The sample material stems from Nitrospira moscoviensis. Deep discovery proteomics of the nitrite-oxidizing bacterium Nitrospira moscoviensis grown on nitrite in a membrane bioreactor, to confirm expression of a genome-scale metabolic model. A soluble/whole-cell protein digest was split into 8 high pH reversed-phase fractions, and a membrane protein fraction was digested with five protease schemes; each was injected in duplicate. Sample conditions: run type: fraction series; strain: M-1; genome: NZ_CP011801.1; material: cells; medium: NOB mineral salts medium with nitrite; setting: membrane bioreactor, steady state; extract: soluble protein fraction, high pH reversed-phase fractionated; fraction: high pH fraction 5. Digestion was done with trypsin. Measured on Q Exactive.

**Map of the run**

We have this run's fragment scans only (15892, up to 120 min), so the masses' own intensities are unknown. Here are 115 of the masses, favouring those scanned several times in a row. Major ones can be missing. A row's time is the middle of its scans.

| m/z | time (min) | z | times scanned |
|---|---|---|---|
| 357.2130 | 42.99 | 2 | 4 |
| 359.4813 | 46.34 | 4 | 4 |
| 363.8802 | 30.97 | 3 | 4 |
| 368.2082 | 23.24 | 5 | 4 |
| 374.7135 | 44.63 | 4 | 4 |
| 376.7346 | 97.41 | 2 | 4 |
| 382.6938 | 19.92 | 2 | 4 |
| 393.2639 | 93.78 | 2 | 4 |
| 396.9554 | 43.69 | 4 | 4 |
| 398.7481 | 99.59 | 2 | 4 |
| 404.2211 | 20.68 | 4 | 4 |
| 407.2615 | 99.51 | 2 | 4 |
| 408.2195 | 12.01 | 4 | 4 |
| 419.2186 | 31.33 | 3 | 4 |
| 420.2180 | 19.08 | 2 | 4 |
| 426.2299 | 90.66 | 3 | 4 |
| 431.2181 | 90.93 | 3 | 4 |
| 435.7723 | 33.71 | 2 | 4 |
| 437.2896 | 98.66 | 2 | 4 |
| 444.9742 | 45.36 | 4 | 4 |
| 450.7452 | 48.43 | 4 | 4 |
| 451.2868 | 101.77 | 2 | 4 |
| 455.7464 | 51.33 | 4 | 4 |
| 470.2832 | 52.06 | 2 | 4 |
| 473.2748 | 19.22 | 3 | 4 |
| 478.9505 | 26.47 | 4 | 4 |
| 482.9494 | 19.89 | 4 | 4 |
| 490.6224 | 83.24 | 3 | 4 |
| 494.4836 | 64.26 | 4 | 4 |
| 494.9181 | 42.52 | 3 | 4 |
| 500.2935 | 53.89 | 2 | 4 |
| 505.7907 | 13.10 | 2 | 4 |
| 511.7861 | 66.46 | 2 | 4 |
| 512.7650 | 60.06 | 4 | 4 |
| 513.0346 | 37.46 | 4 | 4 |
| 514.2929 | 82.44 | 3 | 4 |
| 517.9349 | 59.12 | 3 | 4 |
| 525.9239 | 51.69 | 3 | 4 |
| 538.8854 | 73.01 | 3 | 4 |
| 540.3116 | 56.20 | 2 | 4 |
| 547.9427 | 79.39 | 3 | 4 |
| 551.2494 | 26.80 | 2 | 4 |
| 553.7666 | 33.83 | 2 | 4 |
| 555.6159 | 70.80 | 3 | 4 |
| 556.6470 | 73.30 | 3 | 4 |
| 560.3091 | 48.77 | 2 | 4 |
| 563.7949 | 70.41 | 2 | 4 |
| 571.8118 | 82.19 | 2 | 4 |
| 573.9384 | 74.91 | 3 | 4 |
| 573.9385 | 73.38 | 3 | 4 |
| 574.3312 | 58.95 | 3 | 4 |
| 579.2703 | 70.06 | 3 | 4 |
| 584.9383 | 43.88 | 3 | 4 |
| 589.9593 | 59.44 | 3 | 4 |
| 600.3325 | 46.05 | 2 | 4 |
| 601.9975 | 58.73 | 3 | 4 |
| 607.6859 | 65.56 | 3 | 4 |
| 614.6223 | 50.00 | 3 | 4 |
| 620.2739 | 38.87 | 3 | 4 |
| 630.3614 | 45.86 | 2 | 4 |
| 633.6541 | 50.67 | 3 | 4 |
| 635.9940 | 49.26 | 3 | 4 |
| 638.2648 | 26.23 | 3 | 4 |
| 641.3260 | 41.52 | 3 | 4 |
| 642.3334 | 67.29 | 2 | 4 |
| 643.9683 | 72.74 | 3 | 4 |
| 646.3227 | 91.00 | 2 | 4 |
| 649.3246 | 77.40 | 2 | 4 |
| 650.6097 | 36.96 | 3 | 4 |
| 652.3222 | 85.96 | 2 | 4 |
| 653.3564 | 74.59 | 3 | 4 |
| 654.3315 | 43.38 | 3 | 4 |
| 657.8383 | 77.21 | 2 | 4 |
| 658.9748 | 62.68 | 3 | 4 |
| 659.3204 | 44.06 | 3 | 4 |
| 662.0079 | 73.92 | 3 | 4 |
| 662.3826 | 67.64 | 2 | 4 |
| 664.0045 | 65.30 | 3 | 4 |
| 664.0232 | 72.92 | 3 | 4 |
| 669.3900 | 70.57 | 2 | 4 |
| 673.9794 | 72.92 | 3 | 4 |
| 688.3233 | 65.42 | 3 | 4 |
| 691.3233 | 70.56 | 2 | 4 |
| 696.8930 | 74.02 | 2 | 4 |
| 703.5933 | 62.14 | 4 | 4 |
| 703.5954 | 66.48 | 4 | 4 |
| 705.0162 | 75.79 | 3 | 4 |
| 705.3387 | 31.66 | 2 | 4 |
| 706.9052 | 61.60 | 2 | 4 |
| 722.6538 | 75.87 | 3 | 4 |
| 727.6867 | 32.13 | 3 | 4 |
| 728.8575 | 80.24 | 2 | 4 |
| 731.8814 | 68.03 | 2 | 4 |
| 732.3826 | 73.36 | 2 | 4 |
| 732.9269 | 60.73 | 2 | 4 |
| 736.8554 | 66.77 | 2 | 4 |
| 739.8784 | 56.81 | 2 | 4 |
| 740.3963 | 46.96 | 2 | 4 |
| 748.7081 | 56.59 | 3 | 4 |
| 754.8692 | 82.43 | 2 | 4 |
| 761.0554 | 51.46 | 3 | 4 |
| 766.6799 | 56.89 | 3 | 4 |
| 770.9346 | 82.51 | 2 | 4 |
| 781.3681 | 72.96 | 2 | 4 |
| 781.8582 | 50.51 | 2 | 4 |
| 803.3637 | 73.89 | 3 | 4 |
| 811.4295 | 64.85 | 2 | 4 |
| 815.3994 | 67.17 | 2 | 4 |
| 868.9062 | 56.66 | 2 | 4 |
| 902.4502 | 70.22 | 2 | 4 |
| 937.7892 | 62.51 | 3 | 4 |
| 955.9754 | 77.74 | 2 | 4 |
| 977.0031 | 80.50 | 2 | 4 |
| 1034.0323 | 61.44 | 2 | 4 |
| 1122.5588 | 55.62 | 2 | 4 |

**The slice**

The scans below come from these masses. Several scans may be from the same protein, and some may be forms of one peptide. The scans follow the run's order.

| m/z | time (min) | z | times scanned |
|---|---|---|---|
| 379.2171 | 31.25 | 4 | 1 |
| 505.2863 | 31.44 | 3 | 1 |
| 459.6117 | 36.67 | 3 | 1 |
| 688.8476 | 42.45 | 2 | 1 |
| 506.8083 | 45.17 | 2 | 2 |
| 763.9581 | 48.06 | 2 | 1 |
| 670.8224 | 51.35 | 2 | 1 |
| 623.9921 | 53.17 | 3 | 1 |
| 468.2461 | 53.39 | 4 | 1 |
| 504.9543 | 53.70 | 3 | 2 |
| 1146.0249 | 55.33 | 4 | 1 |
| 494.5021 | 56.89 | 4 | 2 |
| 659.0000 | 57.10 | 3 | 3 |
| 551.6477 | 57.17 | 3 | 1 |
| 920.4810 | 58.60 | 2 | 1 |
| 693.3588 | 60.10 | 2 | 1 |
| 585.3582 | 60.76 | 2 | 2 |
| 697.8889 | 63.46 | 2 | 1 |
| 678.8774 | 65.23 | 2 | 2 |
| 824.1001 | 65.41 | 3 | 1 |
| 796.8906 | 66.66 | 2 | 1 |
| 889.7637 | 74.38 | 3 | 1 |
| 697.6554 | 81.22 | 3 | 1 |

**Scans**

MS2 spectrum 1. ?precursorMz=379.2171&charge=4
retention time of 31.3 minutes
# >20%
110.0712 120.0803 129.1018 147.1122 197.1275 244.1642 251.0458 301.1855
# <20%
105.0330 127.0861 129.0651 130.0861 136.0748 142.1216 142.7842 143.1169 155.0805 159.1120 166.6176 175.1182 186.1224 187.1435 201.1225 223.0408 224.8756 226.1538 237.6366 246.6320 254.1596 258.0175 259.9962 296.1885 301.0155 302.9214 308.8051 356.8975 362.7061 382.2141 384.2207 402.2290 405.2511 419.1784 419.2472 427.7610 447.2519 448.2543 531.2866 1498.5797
Peaks accounted for: 147.1122 (y1 +K) | 244.1642 (y2 +P) | 301.1855 (y3 +G) | 448.2543 (y4 +F) | 254.1596 (b2 +RP) | 382.2141 (b3 +Q) | 362.7061 (b6++ +KVD) | 419.2472 (b7++ +L) | 129.1018 (y1-H2O) | 130.0861 (y1-NH3) | 226.1538 (y2-H2O) | 531.2866 (y5-H2O) | 296.1885 (b5-H2O++) | 120.0803 (imm(F))
Putative peptide: RPQKVDLQTFGPK, probability 0.99

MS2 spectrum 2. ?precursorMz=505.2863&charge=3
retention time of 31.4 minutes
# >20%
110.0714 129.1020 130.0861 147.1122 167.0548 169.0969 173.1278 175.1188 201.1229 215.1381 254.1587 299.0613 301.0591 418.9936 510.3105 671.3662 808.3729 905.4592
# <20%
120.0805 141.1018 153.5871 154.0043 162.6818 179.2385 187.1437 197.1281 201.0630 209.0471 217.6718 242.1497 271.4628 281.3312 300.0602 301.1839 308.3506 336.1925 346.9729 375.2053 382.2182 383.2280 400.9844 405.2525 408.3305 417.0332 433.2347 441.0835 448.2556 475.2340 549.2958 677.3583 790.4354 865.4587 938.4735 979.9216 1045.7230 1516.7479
Same neutral mass as scan 1, in a different charge state and at about the same time. Recurring here: that scan's b2, b3, y1, y3 and y4.
Peaks accounted for: 147.1122 (y1 +K) | 301.1839 (y3 +GP) | 448.2556 (y4 +F) | 549.2958 (y5 +T) | 677.3583 (y6 +Q) | 790.4354 (y7 +L) | 905.4592 (y8 +D) | 254.1587 (b2 +RP) | 382.2182 (b3 +Q) | 510.3105 (b4 +K) | 129.1020 (y1-H2O) | 130.0861 (y1-NH3) | 120.0805 (imm(F))
Putative peptide: RPQKVDLQTFGPK, probability 0.99

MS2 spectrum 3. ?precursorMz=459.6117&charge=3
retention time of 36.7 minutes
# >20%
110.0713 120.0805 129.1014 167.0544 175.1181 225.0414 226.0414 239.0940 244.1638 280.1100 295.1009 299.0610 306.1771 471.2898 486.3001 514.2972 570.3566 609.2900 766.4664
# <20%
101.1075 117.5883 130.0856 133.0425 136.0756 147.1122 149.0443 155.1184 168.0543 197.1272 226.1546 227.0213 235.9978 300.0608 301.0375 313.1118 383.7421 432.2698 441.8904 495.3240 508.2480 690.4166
Peaks accounted for: 147.1122 (y1 +K) | 244.1638 (y2 +P) | 471.2898 (y5 +GGL) | 570.3566 (y6 +V) | 383.7421 (y8++ +PV) | 432.2698 (y9++ +P) | 514.2972 (b6) | 306.1771 (b7++ +P) | 129.1014 (y1-H2O) | 130.0856 (y1-NH3) | 226.1546 (y2-H2O) | 101.1075 (a1) | 486.3001 (a6)
Putative peptide: KATGGVPPVVGGLPK, probability 0.90

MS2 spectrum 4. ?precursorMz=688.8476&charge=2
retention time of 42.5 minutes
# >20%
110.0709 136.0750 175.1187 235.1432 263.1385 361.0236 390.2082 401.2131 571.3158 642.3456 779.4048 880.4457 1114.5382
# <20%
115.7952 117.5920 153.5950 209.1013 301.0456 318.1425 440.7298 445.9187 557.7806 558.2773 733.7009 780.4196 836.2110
Peaks accounted for: 175.1187 (y1 +R) | 401.2131 (y3 +PE) | 571.3158 (y5 +GL) | 642.3456 (y6 +A) | 779.4048 (y7 +H) | 390.2082 (y7++) | 880.4457 (y8 +T) | 440.7298 (y8++) | 1114.5382 (y10 +SF) | 557.7806 (y10++) | 263.1385 (b2 +YV) | 235.1432 (a2) | 209.1013 (HA internal) | 110.0709 (imm(H)) | 136.0750 (imm(Y)) | 558.2773 (y10++ M+1)
Putative peptide: YVSFTHAGLPER, probability 0.99

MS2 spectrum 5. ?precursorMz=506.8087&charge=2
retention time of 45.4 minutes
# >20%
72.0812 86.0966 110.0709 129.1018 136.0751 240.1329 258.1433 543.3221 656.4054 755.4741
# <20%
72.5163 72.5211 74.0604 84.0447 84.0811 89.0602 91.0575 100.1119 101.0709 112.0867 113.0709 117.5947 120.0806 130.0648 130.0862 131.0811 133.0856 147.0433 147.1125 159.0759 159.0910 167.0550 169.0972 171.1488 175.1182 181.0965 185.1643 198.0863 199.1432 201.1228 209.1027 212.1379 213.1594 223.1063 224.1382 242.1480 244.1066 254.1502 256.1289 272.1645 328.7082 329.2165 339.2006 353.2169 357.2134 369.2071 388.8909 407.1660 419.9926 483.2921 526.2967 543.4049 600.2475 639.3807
Peaks accounted for: 175.1182 (y1 +R) | 543.3221 (y5) | 272.1645 (y5++) | 656.4054 (y6 +I) | 328.7082 (y6++) | 755.4741 (y7 +V) | 159.0759 (b2 +GT) | 258.1433 (b3 +V) | 357.2134 (b4 +V) | 526.2967 (y5-NH3) | 639.3807 (y6-NH3) | 240.1329 (b3-H2O) | 339.2006 (b4-H2O) | 131.0811 (a2) | 329.2165 (a4) | 169.0972 (PA internal) | 171.1488 (VV-CO internal) | 185.1643 (VI-CO internal) | 199.1432 (VV internal) | 201.1228 (TV internal) | 213.1594 (VI internal) | 256.1289 (PAS internal) | 72.0812 (imm(V)) | 74.0604 (imm(T)) | 86.0966 (imm(L/I)) | 112.0867 (imm(R-NH3))
Putative peptide: GTVVIPASLR, probability 0.99

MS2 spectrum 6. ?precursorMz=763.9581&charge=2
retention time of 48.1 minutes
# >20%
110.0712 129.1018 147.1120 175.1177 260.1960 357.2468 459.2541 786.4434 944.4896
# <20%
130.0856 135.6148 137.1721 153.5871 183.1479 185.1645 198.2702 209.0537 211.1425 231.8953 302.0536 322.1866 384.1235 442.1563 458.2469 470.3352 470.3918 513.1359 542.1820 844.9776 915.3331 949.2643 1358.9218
Peaks accounted for: 147.1120 (y1 +K) | 260.1960 (y2 +L) | 357.2468 (y3 +P) | 470.3352 (y4 +I) | 459.2541 (b5) | 944.4896 (b10) | 129.1018 (y1-H2O) | 130.0856 (y1-NH3)
Putative peptide: GATKTESGIVIIPLK, probability 0.90

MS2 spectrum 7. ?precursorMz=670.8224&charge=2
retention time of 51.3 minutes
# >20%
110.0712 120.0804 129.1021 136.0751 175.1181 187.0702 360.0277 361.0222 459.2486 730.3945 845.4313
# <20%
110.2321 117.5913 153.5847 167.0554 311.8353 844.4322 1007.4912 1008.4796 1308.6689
Peaks accounted for: 175.1181 (y1 +R) | 459.2486 (y3 +FH) | 730.3945 (y6 +GTI) | 844.4322 (y7 +N) | 1007.4912 (y8 +Y) | 187.0702 (b2 +EG) | 110.0712 (imm(H)) | 120.0804 (imm(F)) | 136.0751 (imm(Y))
Putative peptide: EGFYNGTIFHR, probability 0.99

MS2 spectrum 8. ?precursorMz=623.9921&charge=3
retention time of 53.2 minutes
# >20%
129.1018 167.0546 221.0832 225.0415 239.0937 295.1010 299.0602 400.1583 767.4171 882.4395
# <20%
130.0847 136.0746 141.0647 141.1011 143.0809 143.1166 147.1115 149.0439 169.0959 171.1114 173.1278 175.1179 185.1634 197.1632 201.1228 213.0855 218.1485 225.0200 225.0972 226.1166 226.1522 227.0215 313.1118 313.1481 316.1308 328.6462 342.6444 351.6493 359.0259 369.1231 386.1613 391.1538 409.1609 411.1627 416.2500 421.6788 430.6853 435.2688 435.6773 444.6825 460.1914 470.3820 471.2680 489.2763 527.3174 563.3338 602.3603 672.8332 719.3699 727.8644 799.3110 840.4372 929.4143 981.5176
Peaks accounted for: 218.1485 (y2 +KA) | 416.2500 (y4 +PT) | 527.3174 (b5) | 840.4372 (b8 +PDT) | 727.8644 (b13++) | 201.1228 (y2-NH3) | 141.1011 (b3-H2O++) | 882.4395 (b16-NH3++) | 136.0746 (imm(Y))
Putative peptide: KLGLDPDTISHYNPTKA, probability 0.90

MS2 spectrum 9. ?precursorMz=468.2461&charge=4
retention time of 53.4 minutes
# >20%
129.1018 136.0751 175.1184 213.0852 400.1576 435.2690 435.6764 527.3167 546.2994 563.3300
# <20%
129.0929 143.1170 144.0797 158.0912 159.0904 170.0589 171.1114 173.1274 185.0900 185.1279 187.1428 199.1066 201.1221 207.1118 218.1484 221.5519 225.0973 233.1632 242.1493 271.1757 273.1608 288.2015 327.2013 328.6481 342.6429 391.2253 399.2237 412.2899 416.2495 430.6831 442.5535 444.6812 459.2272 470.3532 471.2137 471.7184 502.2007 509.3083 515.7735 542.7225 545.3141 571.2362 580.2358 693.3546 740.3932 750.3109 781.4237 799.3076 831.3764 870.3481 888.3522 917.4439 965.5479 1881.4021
Same neutral mass as scan 8, in a different charge state and at about the same time. Recurring here: scan 8's b5, y2 and y4.
Peaks accounted for: 218.1484 (y2 +KA) | 416.2495 (y4 +PT) | 693.3546 (y6 +YN) | 917.4439 (y8 +SH) | 459.2272 (y8++) | 412.2899 (b4) | 527.3167 (b5 +D) | 201.1221 (y2-NH3) | 399.2237 (y4-NH3) | 509.3083 (b5-H2O) | 136.0751 (imm(Y))
Putative peptide: KLGLDPDTISHYNPTKA, probability 0.90

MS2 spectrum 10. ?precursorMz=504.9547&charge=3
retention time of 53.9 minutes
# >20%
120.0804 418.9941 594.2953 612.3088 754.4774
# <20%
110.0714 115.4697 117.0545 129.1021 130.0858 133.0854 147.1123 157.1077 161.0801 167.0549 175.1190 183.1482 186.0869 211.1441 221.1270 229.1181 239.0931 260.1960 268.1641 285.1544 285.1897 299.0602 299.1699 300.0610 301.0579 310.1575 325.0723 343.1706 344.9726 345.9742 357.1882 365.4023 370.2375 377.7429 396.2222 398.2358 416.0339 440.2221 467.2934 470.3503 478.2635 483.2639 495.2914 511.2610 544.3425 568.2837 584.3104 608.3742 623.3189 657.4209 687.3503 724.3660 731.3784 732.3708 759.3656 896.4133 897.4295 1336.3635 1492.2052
Peaks accounted for: 147.1123 (y1 +K) | 260.1960 (y2 +I) | 544.3425 (y5 +GQV) | 657.4209 (y6 +L) | 754.4774 (y7 +P) | 377.7429 (y7++) | 343.1706 (b3 +RGE) | 440.2221 (b4 +P) | 511.2610 (b5 +A) | 612.3088 (b6 +T) | 759.3656 (b7 +F) | 129.1021 (y1-H2O) | 130.0858 (y1-NH3) | 594.2953 (b6-H2O) | 483.2639 (a5) | 584.3104 (a6) | 731.3784 (a7) | 183.1482 (PL-CO internal) | 186.0869 (GQ internal) | 211.1441 (PL internal) | 268.1641 (PLG internal) | 285.1544 (GQV internal) | 299.1699 (LGQ internal) | 396.2222 (PLGQ internal) | 398.2358 (LGQV internal) | 495.2914 (PLGQV internal) | 608.3742 (PLGQVI internal) | 120.0804 (imm(F))
Putative peptide: RGEPATFPLGQVIK, probability 0.99

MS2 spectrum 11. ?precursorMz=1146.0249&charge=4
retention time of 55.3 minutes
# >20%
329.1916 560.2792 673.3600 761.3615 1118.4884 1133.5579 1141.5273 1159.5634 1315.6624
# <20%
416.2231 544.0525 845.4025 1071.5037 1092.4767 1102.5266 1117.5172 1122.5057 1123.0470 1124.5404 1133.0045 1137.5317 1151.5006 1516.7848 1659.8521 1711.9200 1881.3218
Peaks accounted for: none
Putative peptide: unknown

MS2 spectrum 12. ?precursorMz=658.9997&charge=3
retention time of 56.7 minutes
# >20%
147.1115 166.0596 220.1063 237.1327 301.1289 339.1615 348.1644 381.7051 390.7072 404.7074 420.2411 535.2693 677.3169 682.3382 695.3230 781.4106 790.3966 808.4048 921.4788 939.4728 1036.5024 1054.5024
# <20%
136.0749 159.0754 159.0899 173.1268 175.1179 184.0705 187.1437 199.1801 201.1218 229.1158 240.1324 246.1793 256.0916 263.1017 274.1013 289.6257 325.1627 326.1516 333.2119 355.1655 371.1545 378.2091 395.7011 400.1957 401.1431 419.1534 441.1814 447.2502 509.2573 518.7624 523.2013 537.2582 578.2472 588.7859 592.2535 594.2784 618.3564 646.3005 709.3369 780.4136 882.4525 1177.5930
Peaks accounted for: 147.1115 (y1 +K) | 246.1793 (y2 +V) | 333.2119 (y3 +S) | 420.2411 (y4 +S) | 535.2693 (y5 +D) | 682.3382 (y6 +F) | 781.4106 (y7 +V) | 882.4525 (y8 +T) | 939.4728 (y9 +G) | 1054.5024 (y10 +D) | 237.1327 (b2 +VH) | 400.1957 (b3 +Y) | 537.2582 (b4 +H) | 594.2784 (b5 +G) | 695.3230 (b6 +T) | 348.1644 (b6++) | 808.4048 (b7 +L) | 404.7074 (b7++) | 921.4788 (b8 +I) | 1036.5024 (b9 +D) | 518.7624 (b9++) | 677.3169 (b6-H2O) | 339.1615 (b6-H2O++) | 790.3966 (b7-H2O) | 395.7011 (b7-H2O++) | 588.7859 (b11-H2O++) | 509.2573 (a4) | 780.4136 (a7) | 159.0754 (GT internal) | 173.1268 (TV-CO internal) | 201.1218 (TV internal) | 229.1158 (ID internal) | 256.0916 (DGT-H2O internal) | 263.1017 (FD internal) | 274.1013 (DGT internal) | 301.1289 (HY internal) | 136.0749 (imm(Y))
Putative peptide: VHYHGTLIDGTVFDSSVK, probability 0.99

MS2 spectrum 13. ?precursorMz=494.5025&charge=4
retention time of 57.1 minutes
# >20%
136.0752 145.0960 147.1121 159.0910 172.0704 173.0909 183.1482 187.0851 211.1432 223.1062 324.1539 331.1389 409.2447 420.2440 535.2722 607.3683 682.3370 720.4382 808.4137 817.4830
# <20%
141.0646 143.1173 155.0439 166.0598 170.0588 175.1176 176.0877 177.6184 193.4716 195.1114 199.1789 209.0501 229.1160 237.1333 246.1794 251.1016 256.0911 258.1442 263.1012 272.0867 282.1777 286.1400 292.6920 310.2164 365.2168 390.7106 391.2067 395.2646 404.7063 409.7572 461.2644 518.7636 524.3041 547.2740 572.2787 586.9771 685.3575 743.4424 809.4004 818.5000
Same neutral mass as scan 12, at another charge and at about the same time. Recurring here: that scan's b7, b7++, b9++, y1, y2, y4, y5 and y6.
Peaks accounted for: 147.1121 (y1 +K) | 246.1794 (y2 +V) | 420.2440 (y4 +SS) | 535.2722 (y5 +D) | 682.3370 (y6 +F) | 391.2067 (y7++ +V) | 237.1333 (b2 +VH) | 808.4137 (b7) | 404.7063 (b7++) | 518.7636 (b9++ +ID) | 547.2740 (b10++ +G) | 258.1442 (GTV internal) | 286.1400 (IDG internal) | 136.0752 (imm(Y))
Putative peptide: VHYHGTLIDGTVFDSSVK, probability 0.99

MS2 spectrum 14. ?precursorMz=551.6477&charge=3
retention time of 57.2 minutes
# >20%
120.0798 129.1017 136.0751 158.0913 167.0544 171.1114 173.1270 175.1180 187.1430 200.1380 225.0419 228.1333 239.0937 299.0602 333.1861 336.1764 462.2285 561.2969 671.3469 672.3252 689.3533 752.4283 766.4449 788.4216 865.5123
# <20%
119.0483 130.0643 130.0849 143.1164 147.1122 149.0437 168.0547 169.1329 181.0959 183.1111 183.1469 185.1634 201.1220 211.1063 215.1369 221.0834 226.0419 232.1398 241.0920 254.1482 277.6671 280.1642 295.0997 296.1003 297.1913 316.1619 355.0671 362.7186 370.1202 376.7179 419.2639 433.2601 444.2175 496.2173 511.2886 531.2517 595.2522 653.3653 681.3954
Peaks accounted for: 175.1180 (y1 +R) | 232.1398 (y2 +G) | 333.1861 (y3 +T) | 462.2285 (y4 +E) | 561.2969 (y5 +V) | 689.3533 (y6 +Q) | 788.4216 (y7 +V) | 511.2886 (b5) | 681.3954 (b7 +VA) | 752.4283 (b8 +A) | 376.7179 (b8++) | 865.5123 (b9 +L) | 433.2601 (b9++) | 158.0913 (y1-NH3) | 316.1619 (y3-NH3) | 444.2175 (y4-H2O) | 671.3469 (y6-H2O) | 672.3252 (y6-NH3) | 336.1764 (y6-H2O++) | 169.1329 (a2) | 143.1164 (VA-CO internal) | 171.1114 (VA internal) | 200.1380 (AK internal) | 228.1333 (VQ internal) | 297.1913 (PAK internal)
Putative peptide: VPAKDVAALVQVETGR, probability 0.99

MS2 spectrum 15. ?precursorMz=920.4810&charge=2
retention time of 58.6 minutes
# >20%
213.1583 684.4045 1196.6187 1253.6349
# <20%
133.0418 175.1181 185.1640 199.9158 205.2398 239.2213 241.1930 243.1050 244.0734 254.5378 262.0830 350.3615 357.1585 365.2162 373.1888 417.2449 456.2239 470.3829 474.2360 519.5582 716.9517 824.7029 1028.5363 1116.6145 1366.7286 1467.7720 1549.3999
Peaks accounted for: 175.1181 (y1 +R) | 417.2449 (y3 +LE) | 684.4045 (y6 +PAV) | 1028.5363 (y9 +SQE) | 1196.6187 (y11 +PA) | 1366.7286 (y13 +IG) | 1467.7720 (y14 +T) | 213.1583 (b2 +IV) | 373.1888 (b3 +C(cam)) | 474.2360 (b4 +T) | 456.2239 (b4-H2O) | 185.1640 (a2) | 244.0734 (C(cam)T-H2O internal) | 262.0830 (C(cam)T internal) | 133.0418 (imm(C(cam)))
Putative peptide: IVC(cam)TIGPASQEPAVLER, probability 0.99

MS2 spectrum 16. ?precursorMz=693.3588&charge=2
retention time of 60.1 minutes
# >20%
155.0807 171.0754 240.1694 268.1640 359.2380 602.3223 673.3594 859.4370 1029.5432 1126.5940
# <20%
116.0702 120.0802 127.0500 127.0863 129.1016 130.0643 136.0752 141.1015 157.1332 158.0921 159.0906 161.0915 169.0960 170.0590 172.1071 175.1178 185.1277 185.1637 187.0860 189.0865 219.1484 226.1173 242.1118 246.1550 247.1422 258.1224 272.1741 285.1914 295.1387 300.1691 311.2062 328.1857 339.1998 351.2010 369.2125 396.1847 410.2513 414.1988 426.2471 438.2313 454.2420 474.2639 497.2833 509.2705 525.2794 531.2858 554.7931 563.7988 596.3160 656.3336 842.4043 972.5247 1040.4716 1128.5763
Peaks accounted for: 175.1178 (y1 +R) | 246.1550 (y2 +A) | 359.2380 (y3 +I) | 474.2639 (y4 +D) | 531.2858 (y5 +G) | 602.3223 (y6 +A) | 673.3594 (y7 +A) | 859.4370 (y8 +W) | 972.5247 (y9 +I) | 1029.5432 (y10 +G) | 1126.5940 (y11 +P) | 563.7988 (y11++) | 189.0865 (b2 +TS) | 414.1988 (b5 +APG) | 158.0921 (y1-NH3) | 656.3336 (y7-NH3) | 842.4043 (y8-NH3) | 554.7931 (y11-H2O++) | 171.0754 (b2-H2O) | 242.1118 (b3-H2O) | 396.1847 (b5-H2O) | 509.2705 (b6-H2O) | 161.0915 (a2) | 127.0863 (PG-CO internal) | 141.1015 (AP-CO internal) | 155.0807 (PG internal) | 157.1332 (IA-CO internal) | 169.0960 (AP internal) | 185.1277 (IA internal) | 226.1173 (APG internal) | 258.1224 (WA internal) | 268.1640 (PGI internal) | 272.1741 (IW-CO internal) | 300.1691 (IW internal) | 339.1998 (APGI internal) | 454.2420 (PGIW internal) | 525.2794 (PGIWA internal) | 596.3160 (PGIWAA internal) | 159.0906 (imm(W))
Putative peptide: TSAPGIWAAGDIAR, probability 0.99

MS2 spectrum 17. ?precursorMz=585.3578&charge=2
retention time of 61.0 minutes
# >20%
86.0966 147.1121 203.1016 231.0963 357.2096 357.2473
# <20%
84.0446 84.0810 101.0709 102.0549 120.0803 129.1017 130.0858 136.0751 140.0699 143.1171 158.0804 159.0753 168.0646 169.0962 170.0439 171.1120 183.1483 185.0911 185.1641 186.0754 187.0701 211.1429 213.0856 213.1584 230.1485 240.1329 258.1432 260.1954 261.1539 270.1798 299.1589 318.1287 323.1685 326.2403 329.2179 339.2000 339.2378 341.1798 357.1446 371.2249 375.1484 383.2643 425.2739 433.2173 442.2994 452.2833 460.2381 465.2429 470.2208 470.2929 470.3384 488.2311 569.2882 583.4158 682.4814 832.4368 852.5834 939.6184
Relative to scan 6, this peptide measures about 357.20 Da lighter. The peaks in common include scan 6's y1, y2 and y3.
Peaks accounted for: 147.1121 (y1 +K) | 260.1954 (y2 +L) | 357.2473 (y3 +P) | 583.4158 (y5 +II) | 682.4814 (y6 +V) | 852.5834 (y8 +GI) | 939.6184 (y9 +S) | 231.0963 (b2 +TE) | 318.1287 (b3 +S) | 375.1484 (b4 +G) | 488.2311 (b5 +I) | 129.1017 (y1-H2O) | 130.0858 (y1-NH3) | 339.2378 (y3-H2O) | 213.0856 (b2-H2O) | 470.2208 (b5-H2O) | 569.2882 (b6-H2O) | 203.1016 (a2) | 460.2381 (a5) | 143.1171 (GI-CO internal) | 171.1120 (GI internal) | 183.1483 (IP-CO internal) | 185.1641 (IV-CO internal) | 211.1429 (IP internal) | 213.1584 (IV internal) | 240.1329 (SGI-H2O internal) | 258.1432 (SGI internal) | 270.1798 (GIV internal) | 326.2403 (IVI internal) | 357.2096 (SGIV internal) | 383.2643 (GIVI internal) | 84.0446 (imm(E-H2O)) | 84.0810 (imm(K-NH3)) | 86.0966 (imm(L/I)) | 102.0549 (imm(E))
Putative peptide: TESGIVIIPLK, probability 0.99

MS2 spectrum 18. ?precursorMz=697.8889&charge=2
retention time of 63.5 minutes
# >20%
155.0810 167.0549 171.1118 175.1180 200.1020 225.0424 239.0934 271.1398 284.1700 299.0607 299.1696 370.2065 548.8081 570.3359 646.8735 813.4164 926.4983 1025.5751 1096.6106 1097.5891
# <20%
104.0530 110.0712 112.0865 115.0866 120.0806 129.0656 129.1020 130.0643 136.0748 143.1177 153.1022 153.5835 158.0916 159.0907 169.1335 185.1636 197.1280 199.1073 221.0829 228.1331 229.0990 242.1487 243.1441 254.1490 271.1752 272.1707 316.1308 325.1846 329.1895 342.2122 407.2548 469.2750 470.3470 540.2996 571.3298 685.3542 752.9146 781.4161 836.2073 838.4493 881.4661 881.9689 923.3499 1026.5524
Peaks accounted for: 175.1180 (y1 +R) | 272.1707 (y2 +P) | 329.1895 (y3 +G) | 570.3359 (y5 +LQ) | 685.3542 (y6 +D) | 813.4164 (y7 +Q) | 926.4983 (y8 +L) | 1025.5751 (y9 +V) | 1096.6106 (y10 +A) | 548.8081 (y10++) | 129.0656 (b2 +GA) | 200.1020 (b3 +A) | 299.1696 (b4 +V) | 370.2065 (b5 +A) | 469.2750 (b6 +V) | 158.0916 (y1-NH3) | 540.2996 (y10-NH3++) | 271.1752 (a4) | 342.2122 (a5) | 242.1487 (AAV internal) | 112.0865 (imm(R-NH3))
Putative peptide: GAAVAVLQDLQGPR, probability 0.99

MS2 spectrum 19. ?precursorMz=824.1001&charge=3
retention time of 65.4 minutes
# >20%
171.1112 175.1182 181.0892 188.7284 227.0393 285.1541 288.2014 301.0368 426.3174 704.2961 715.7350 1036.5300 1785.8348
Peaks accounted for: 175.1182 (y1 +R) | 288.2014 (y2 +I) | 1036.5300 (y19++) | 171.1112 (b2 +GL) | 285.1541 (b3 +N)
Putative peptide: GLNLPGTTISAPTLTDKDRDDIR at M+1, probability 0.60

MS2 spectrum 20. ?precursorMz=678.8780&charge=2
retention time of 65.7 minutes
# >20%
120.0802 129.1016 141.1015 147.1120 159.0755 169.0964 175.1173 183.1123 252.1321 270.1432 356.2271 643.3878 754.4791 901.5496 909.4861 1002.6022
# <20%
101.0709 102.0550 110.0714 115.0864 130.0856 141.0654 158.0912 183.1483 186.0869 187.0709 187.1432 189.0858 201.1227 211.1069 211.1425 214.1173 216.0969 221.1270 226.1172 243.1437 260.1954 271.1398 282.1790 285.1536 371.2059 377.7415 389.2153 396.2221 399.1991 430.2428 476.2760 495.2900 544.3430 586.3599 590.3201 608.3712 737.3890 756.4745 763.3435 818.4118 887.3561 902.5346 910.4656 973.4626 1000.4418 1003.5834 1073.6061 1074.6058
Against scan 10, this peptide measures about 156.10 Da lighter. Recurring here: that scan's y1, y2, y5, y7 and y7++. Moved by the same mass: that scan's b3 to 187.0709 (b2 here).
Peaks accounted for: 147.1120 (y1 +K) | 260.1954 (y2 +I) | 544.3430 (y5 +GQV) | 754.4791 (y7 +PL) | 377.7415 (y7++) | 901.5496 (y8 +F) | 1002.6022 (y9 +T) | 187.0709 (b2 +GE) | 129.1016 (y1-H2O) | 130.0856 (y1-NH3) | 159.0755 (a2) | 252.1321 (PAT-H2O internal) | 270.1432 (PAT internal) | 285.1536 (GQV internal) | 396.2221 (PLGQ internal) | 495.2900 (PLGQV internal) | 608.3712 (PLGQVI internal) | 101.0709 (imm(Q)) | 102.0550 (imm(E)) | 120.0802 (imm(F))
Putative peptide: GEPATFPLGQVIK, probability 0.99

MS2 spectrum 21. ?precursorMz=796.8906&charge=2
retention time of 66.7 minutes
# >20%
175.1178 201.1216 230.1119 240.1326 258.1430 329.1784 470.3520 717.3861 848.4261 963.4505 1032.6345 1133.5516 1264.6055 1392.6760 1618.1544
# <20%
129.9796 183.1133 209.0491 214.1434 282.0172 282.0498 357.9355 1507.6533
Peaks accounted for: 175.1178 (y1 +R) | 717.3861 (y7) | 848.4261 (y8 +M) | 963.4505 (y9 +D) | 1133.5516 (y11 +GL) | 1264.6055 (y12 +M) | 201.1216 (b2 +VT) | 258.1430 (b3 +G) | 329.1784 (b4 +A) | 183.1133 (b2-H2O) | 240.1326 (b3-H2O) | 230.1119 (TGA internal)
Putative peptide: VTGAMGLDMESAALAR, probability 0.99

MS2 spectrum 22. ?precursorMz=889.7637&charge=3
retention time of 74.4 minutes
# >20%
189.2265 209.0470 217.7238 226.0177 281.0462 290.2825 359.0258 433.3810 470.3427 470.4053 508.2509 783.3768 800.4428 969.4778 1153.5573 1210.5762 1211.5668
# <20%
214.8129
Peaks accounted for: 508.2509 (y4) | 783.3768 (y6 +FQ) | 969.4778 (y8 +SV) | 1153.5573 (y10 +PS) | 1210.5762 (y11 +G)
Putative peptide: KSEQPLSLSAEEGTGPSSVFQFEGR, probability 0.60

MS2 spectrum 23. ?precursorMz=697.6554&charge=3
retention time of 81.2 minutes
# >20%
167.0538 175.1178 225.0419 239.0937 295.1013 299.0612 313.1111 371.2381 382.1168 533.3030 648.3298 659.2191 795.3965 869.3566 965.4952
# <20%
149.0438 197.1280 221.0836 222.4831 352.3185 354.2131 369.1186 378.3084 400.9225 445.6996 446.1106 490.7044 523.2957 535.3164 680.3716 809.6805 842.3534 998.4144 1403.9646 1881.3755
Peaks accounted for: 175.1178 (y1 +R) | 533.3030 (y5) | 648.3298 (y6 +D) | 795.3965 (y7 +F) | 965.4952 (y9 +GL) | 382.1168 (b3 +C(pyrocam)TH) | 659.2191 (b6 +YGG) | 869.3566 (b8 +PL) | 490.7044 (b9-H2O++)
Putative peptide: C(pyrocam)THYGGPLEQGLFDGTTVR, probability 0.70

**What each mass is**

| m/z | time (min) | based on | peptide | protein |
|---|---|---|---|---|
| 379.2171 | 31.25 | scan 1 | RPQKVDLQTFGPK | fkpA |
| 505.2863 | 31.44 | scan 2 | RPQKVDLQTFGPK | fkpA |
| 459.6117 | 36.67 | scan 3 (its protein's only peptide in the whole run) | KATGGVPPVVGGLPK | cobB (rests on one peptide) |
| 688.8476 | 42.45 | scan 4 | YVSFTHAGLPER | YhdP central domain-containing protein (A0A0K2GFA7) |
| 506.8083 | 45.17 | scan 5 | GTVVIPASLR | SpoVT-AbrB domain-containing protein (A0A0K2GF10) |
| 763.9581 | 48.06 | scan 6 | GATKTESGIVIIPLK | fkpA |
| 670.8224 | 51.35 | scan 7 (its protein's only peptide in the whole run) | EGFYNGTIFHR | ppiA (rests on one peptide) |
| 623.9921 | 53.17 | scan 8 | KLGLDPDTISHYNPTKA | SpoVT-AbrB domain-containing protein (A0A0K2GF10) |
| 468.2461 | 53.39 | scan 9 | KLGLDPDTISHYNPTKA | SpoVT-AbrB domain-containing protein (A0A0K2GF10) |
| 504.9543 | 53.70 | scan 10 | RGEPATFPLGQVIK | fkpA |
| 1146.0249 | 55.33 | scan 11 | unassigned | - |
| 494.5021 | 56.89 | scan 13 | VHYHGTLIDGTVFDSSVK | fkpA |
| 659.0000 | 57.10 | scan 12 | VHYHGTLIDGTVFDSSVK | fkpA |
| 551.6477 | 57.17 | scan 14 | VPAKDVAALVQVETGR | YhdP central domain-containing protein (A0A0K2GFA7) |
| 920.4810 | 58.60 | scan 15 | IVC(cam)TIGPASQEPAVLER | pyk |
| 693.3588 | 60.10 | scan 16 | TSAPGIWAAGDIAR | Ferredoxin--NAD(+) reductase (A0A0K2GA10) |
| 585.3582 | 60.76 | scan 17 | TESGIVIIPLK | fkpA |
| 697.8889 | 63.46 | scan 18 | GAAVAVLQDLQGPR | pyk |
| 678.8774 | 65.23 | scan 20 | GEPATFPLGQVIK | fkpA |
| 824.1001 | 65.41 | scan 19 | GLNLPGTTISAPTLTDKDRDDIR at M+1 (uncertain) | pyk, if the peptide is right |
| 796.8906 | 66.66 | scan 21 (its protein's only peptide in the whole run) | VTGAMGLDMESAALAR | Putative Adenosylhomocysteine nucleosidase (A0A0K2G857) (rests on one peptide) |
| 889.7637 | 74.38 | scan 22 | KSEQPLSLSAEEGTGPSSVFQFEGR (uncertain) | YhdP central domain-containing protein (A0A0K2GFA7), if the peptide is right |
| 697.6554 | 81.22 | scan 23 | C(pyrocam)THYGGPLEQGLFDGTTVR (uncertain) | Ferredoxin--NAD(+) reductase (A0A0K2GA10), if the peptide is right |

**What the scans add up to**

- Scans 1, 2, 6, 10, 12, 13, 17 and 20: 6 peptides of Peptidyl-prolyl cis-trans isomerase (fkpA, A0A0K2GB55). These scans cover residues 69-81, 113-127 and 142-173 of its 226 residues.
- Scans 4 and 14: 2 peptides of YhdP central domain-containing protein (NITMOv2_3250, A0A0K2GFA7). These scans cover residues 392-407 and 505-516 of its 1119 residues. Scan 22 may belong here too.
- Scans 5, 8 and 9: 2 peptides of SpoVT-AbrB domain-containing protein (NITMOv2_3142, A0A0K2GF10). These scans cover residues 12-21 and 82-98 of its 98 residues.
- Scans 15 and 18: 2 peptides of Pyruvate kinase (pyk, A0A0K2GJ54). These scans cover residues 20-36 and 72-85 of its 496 residues. Scan 19 may belong here too.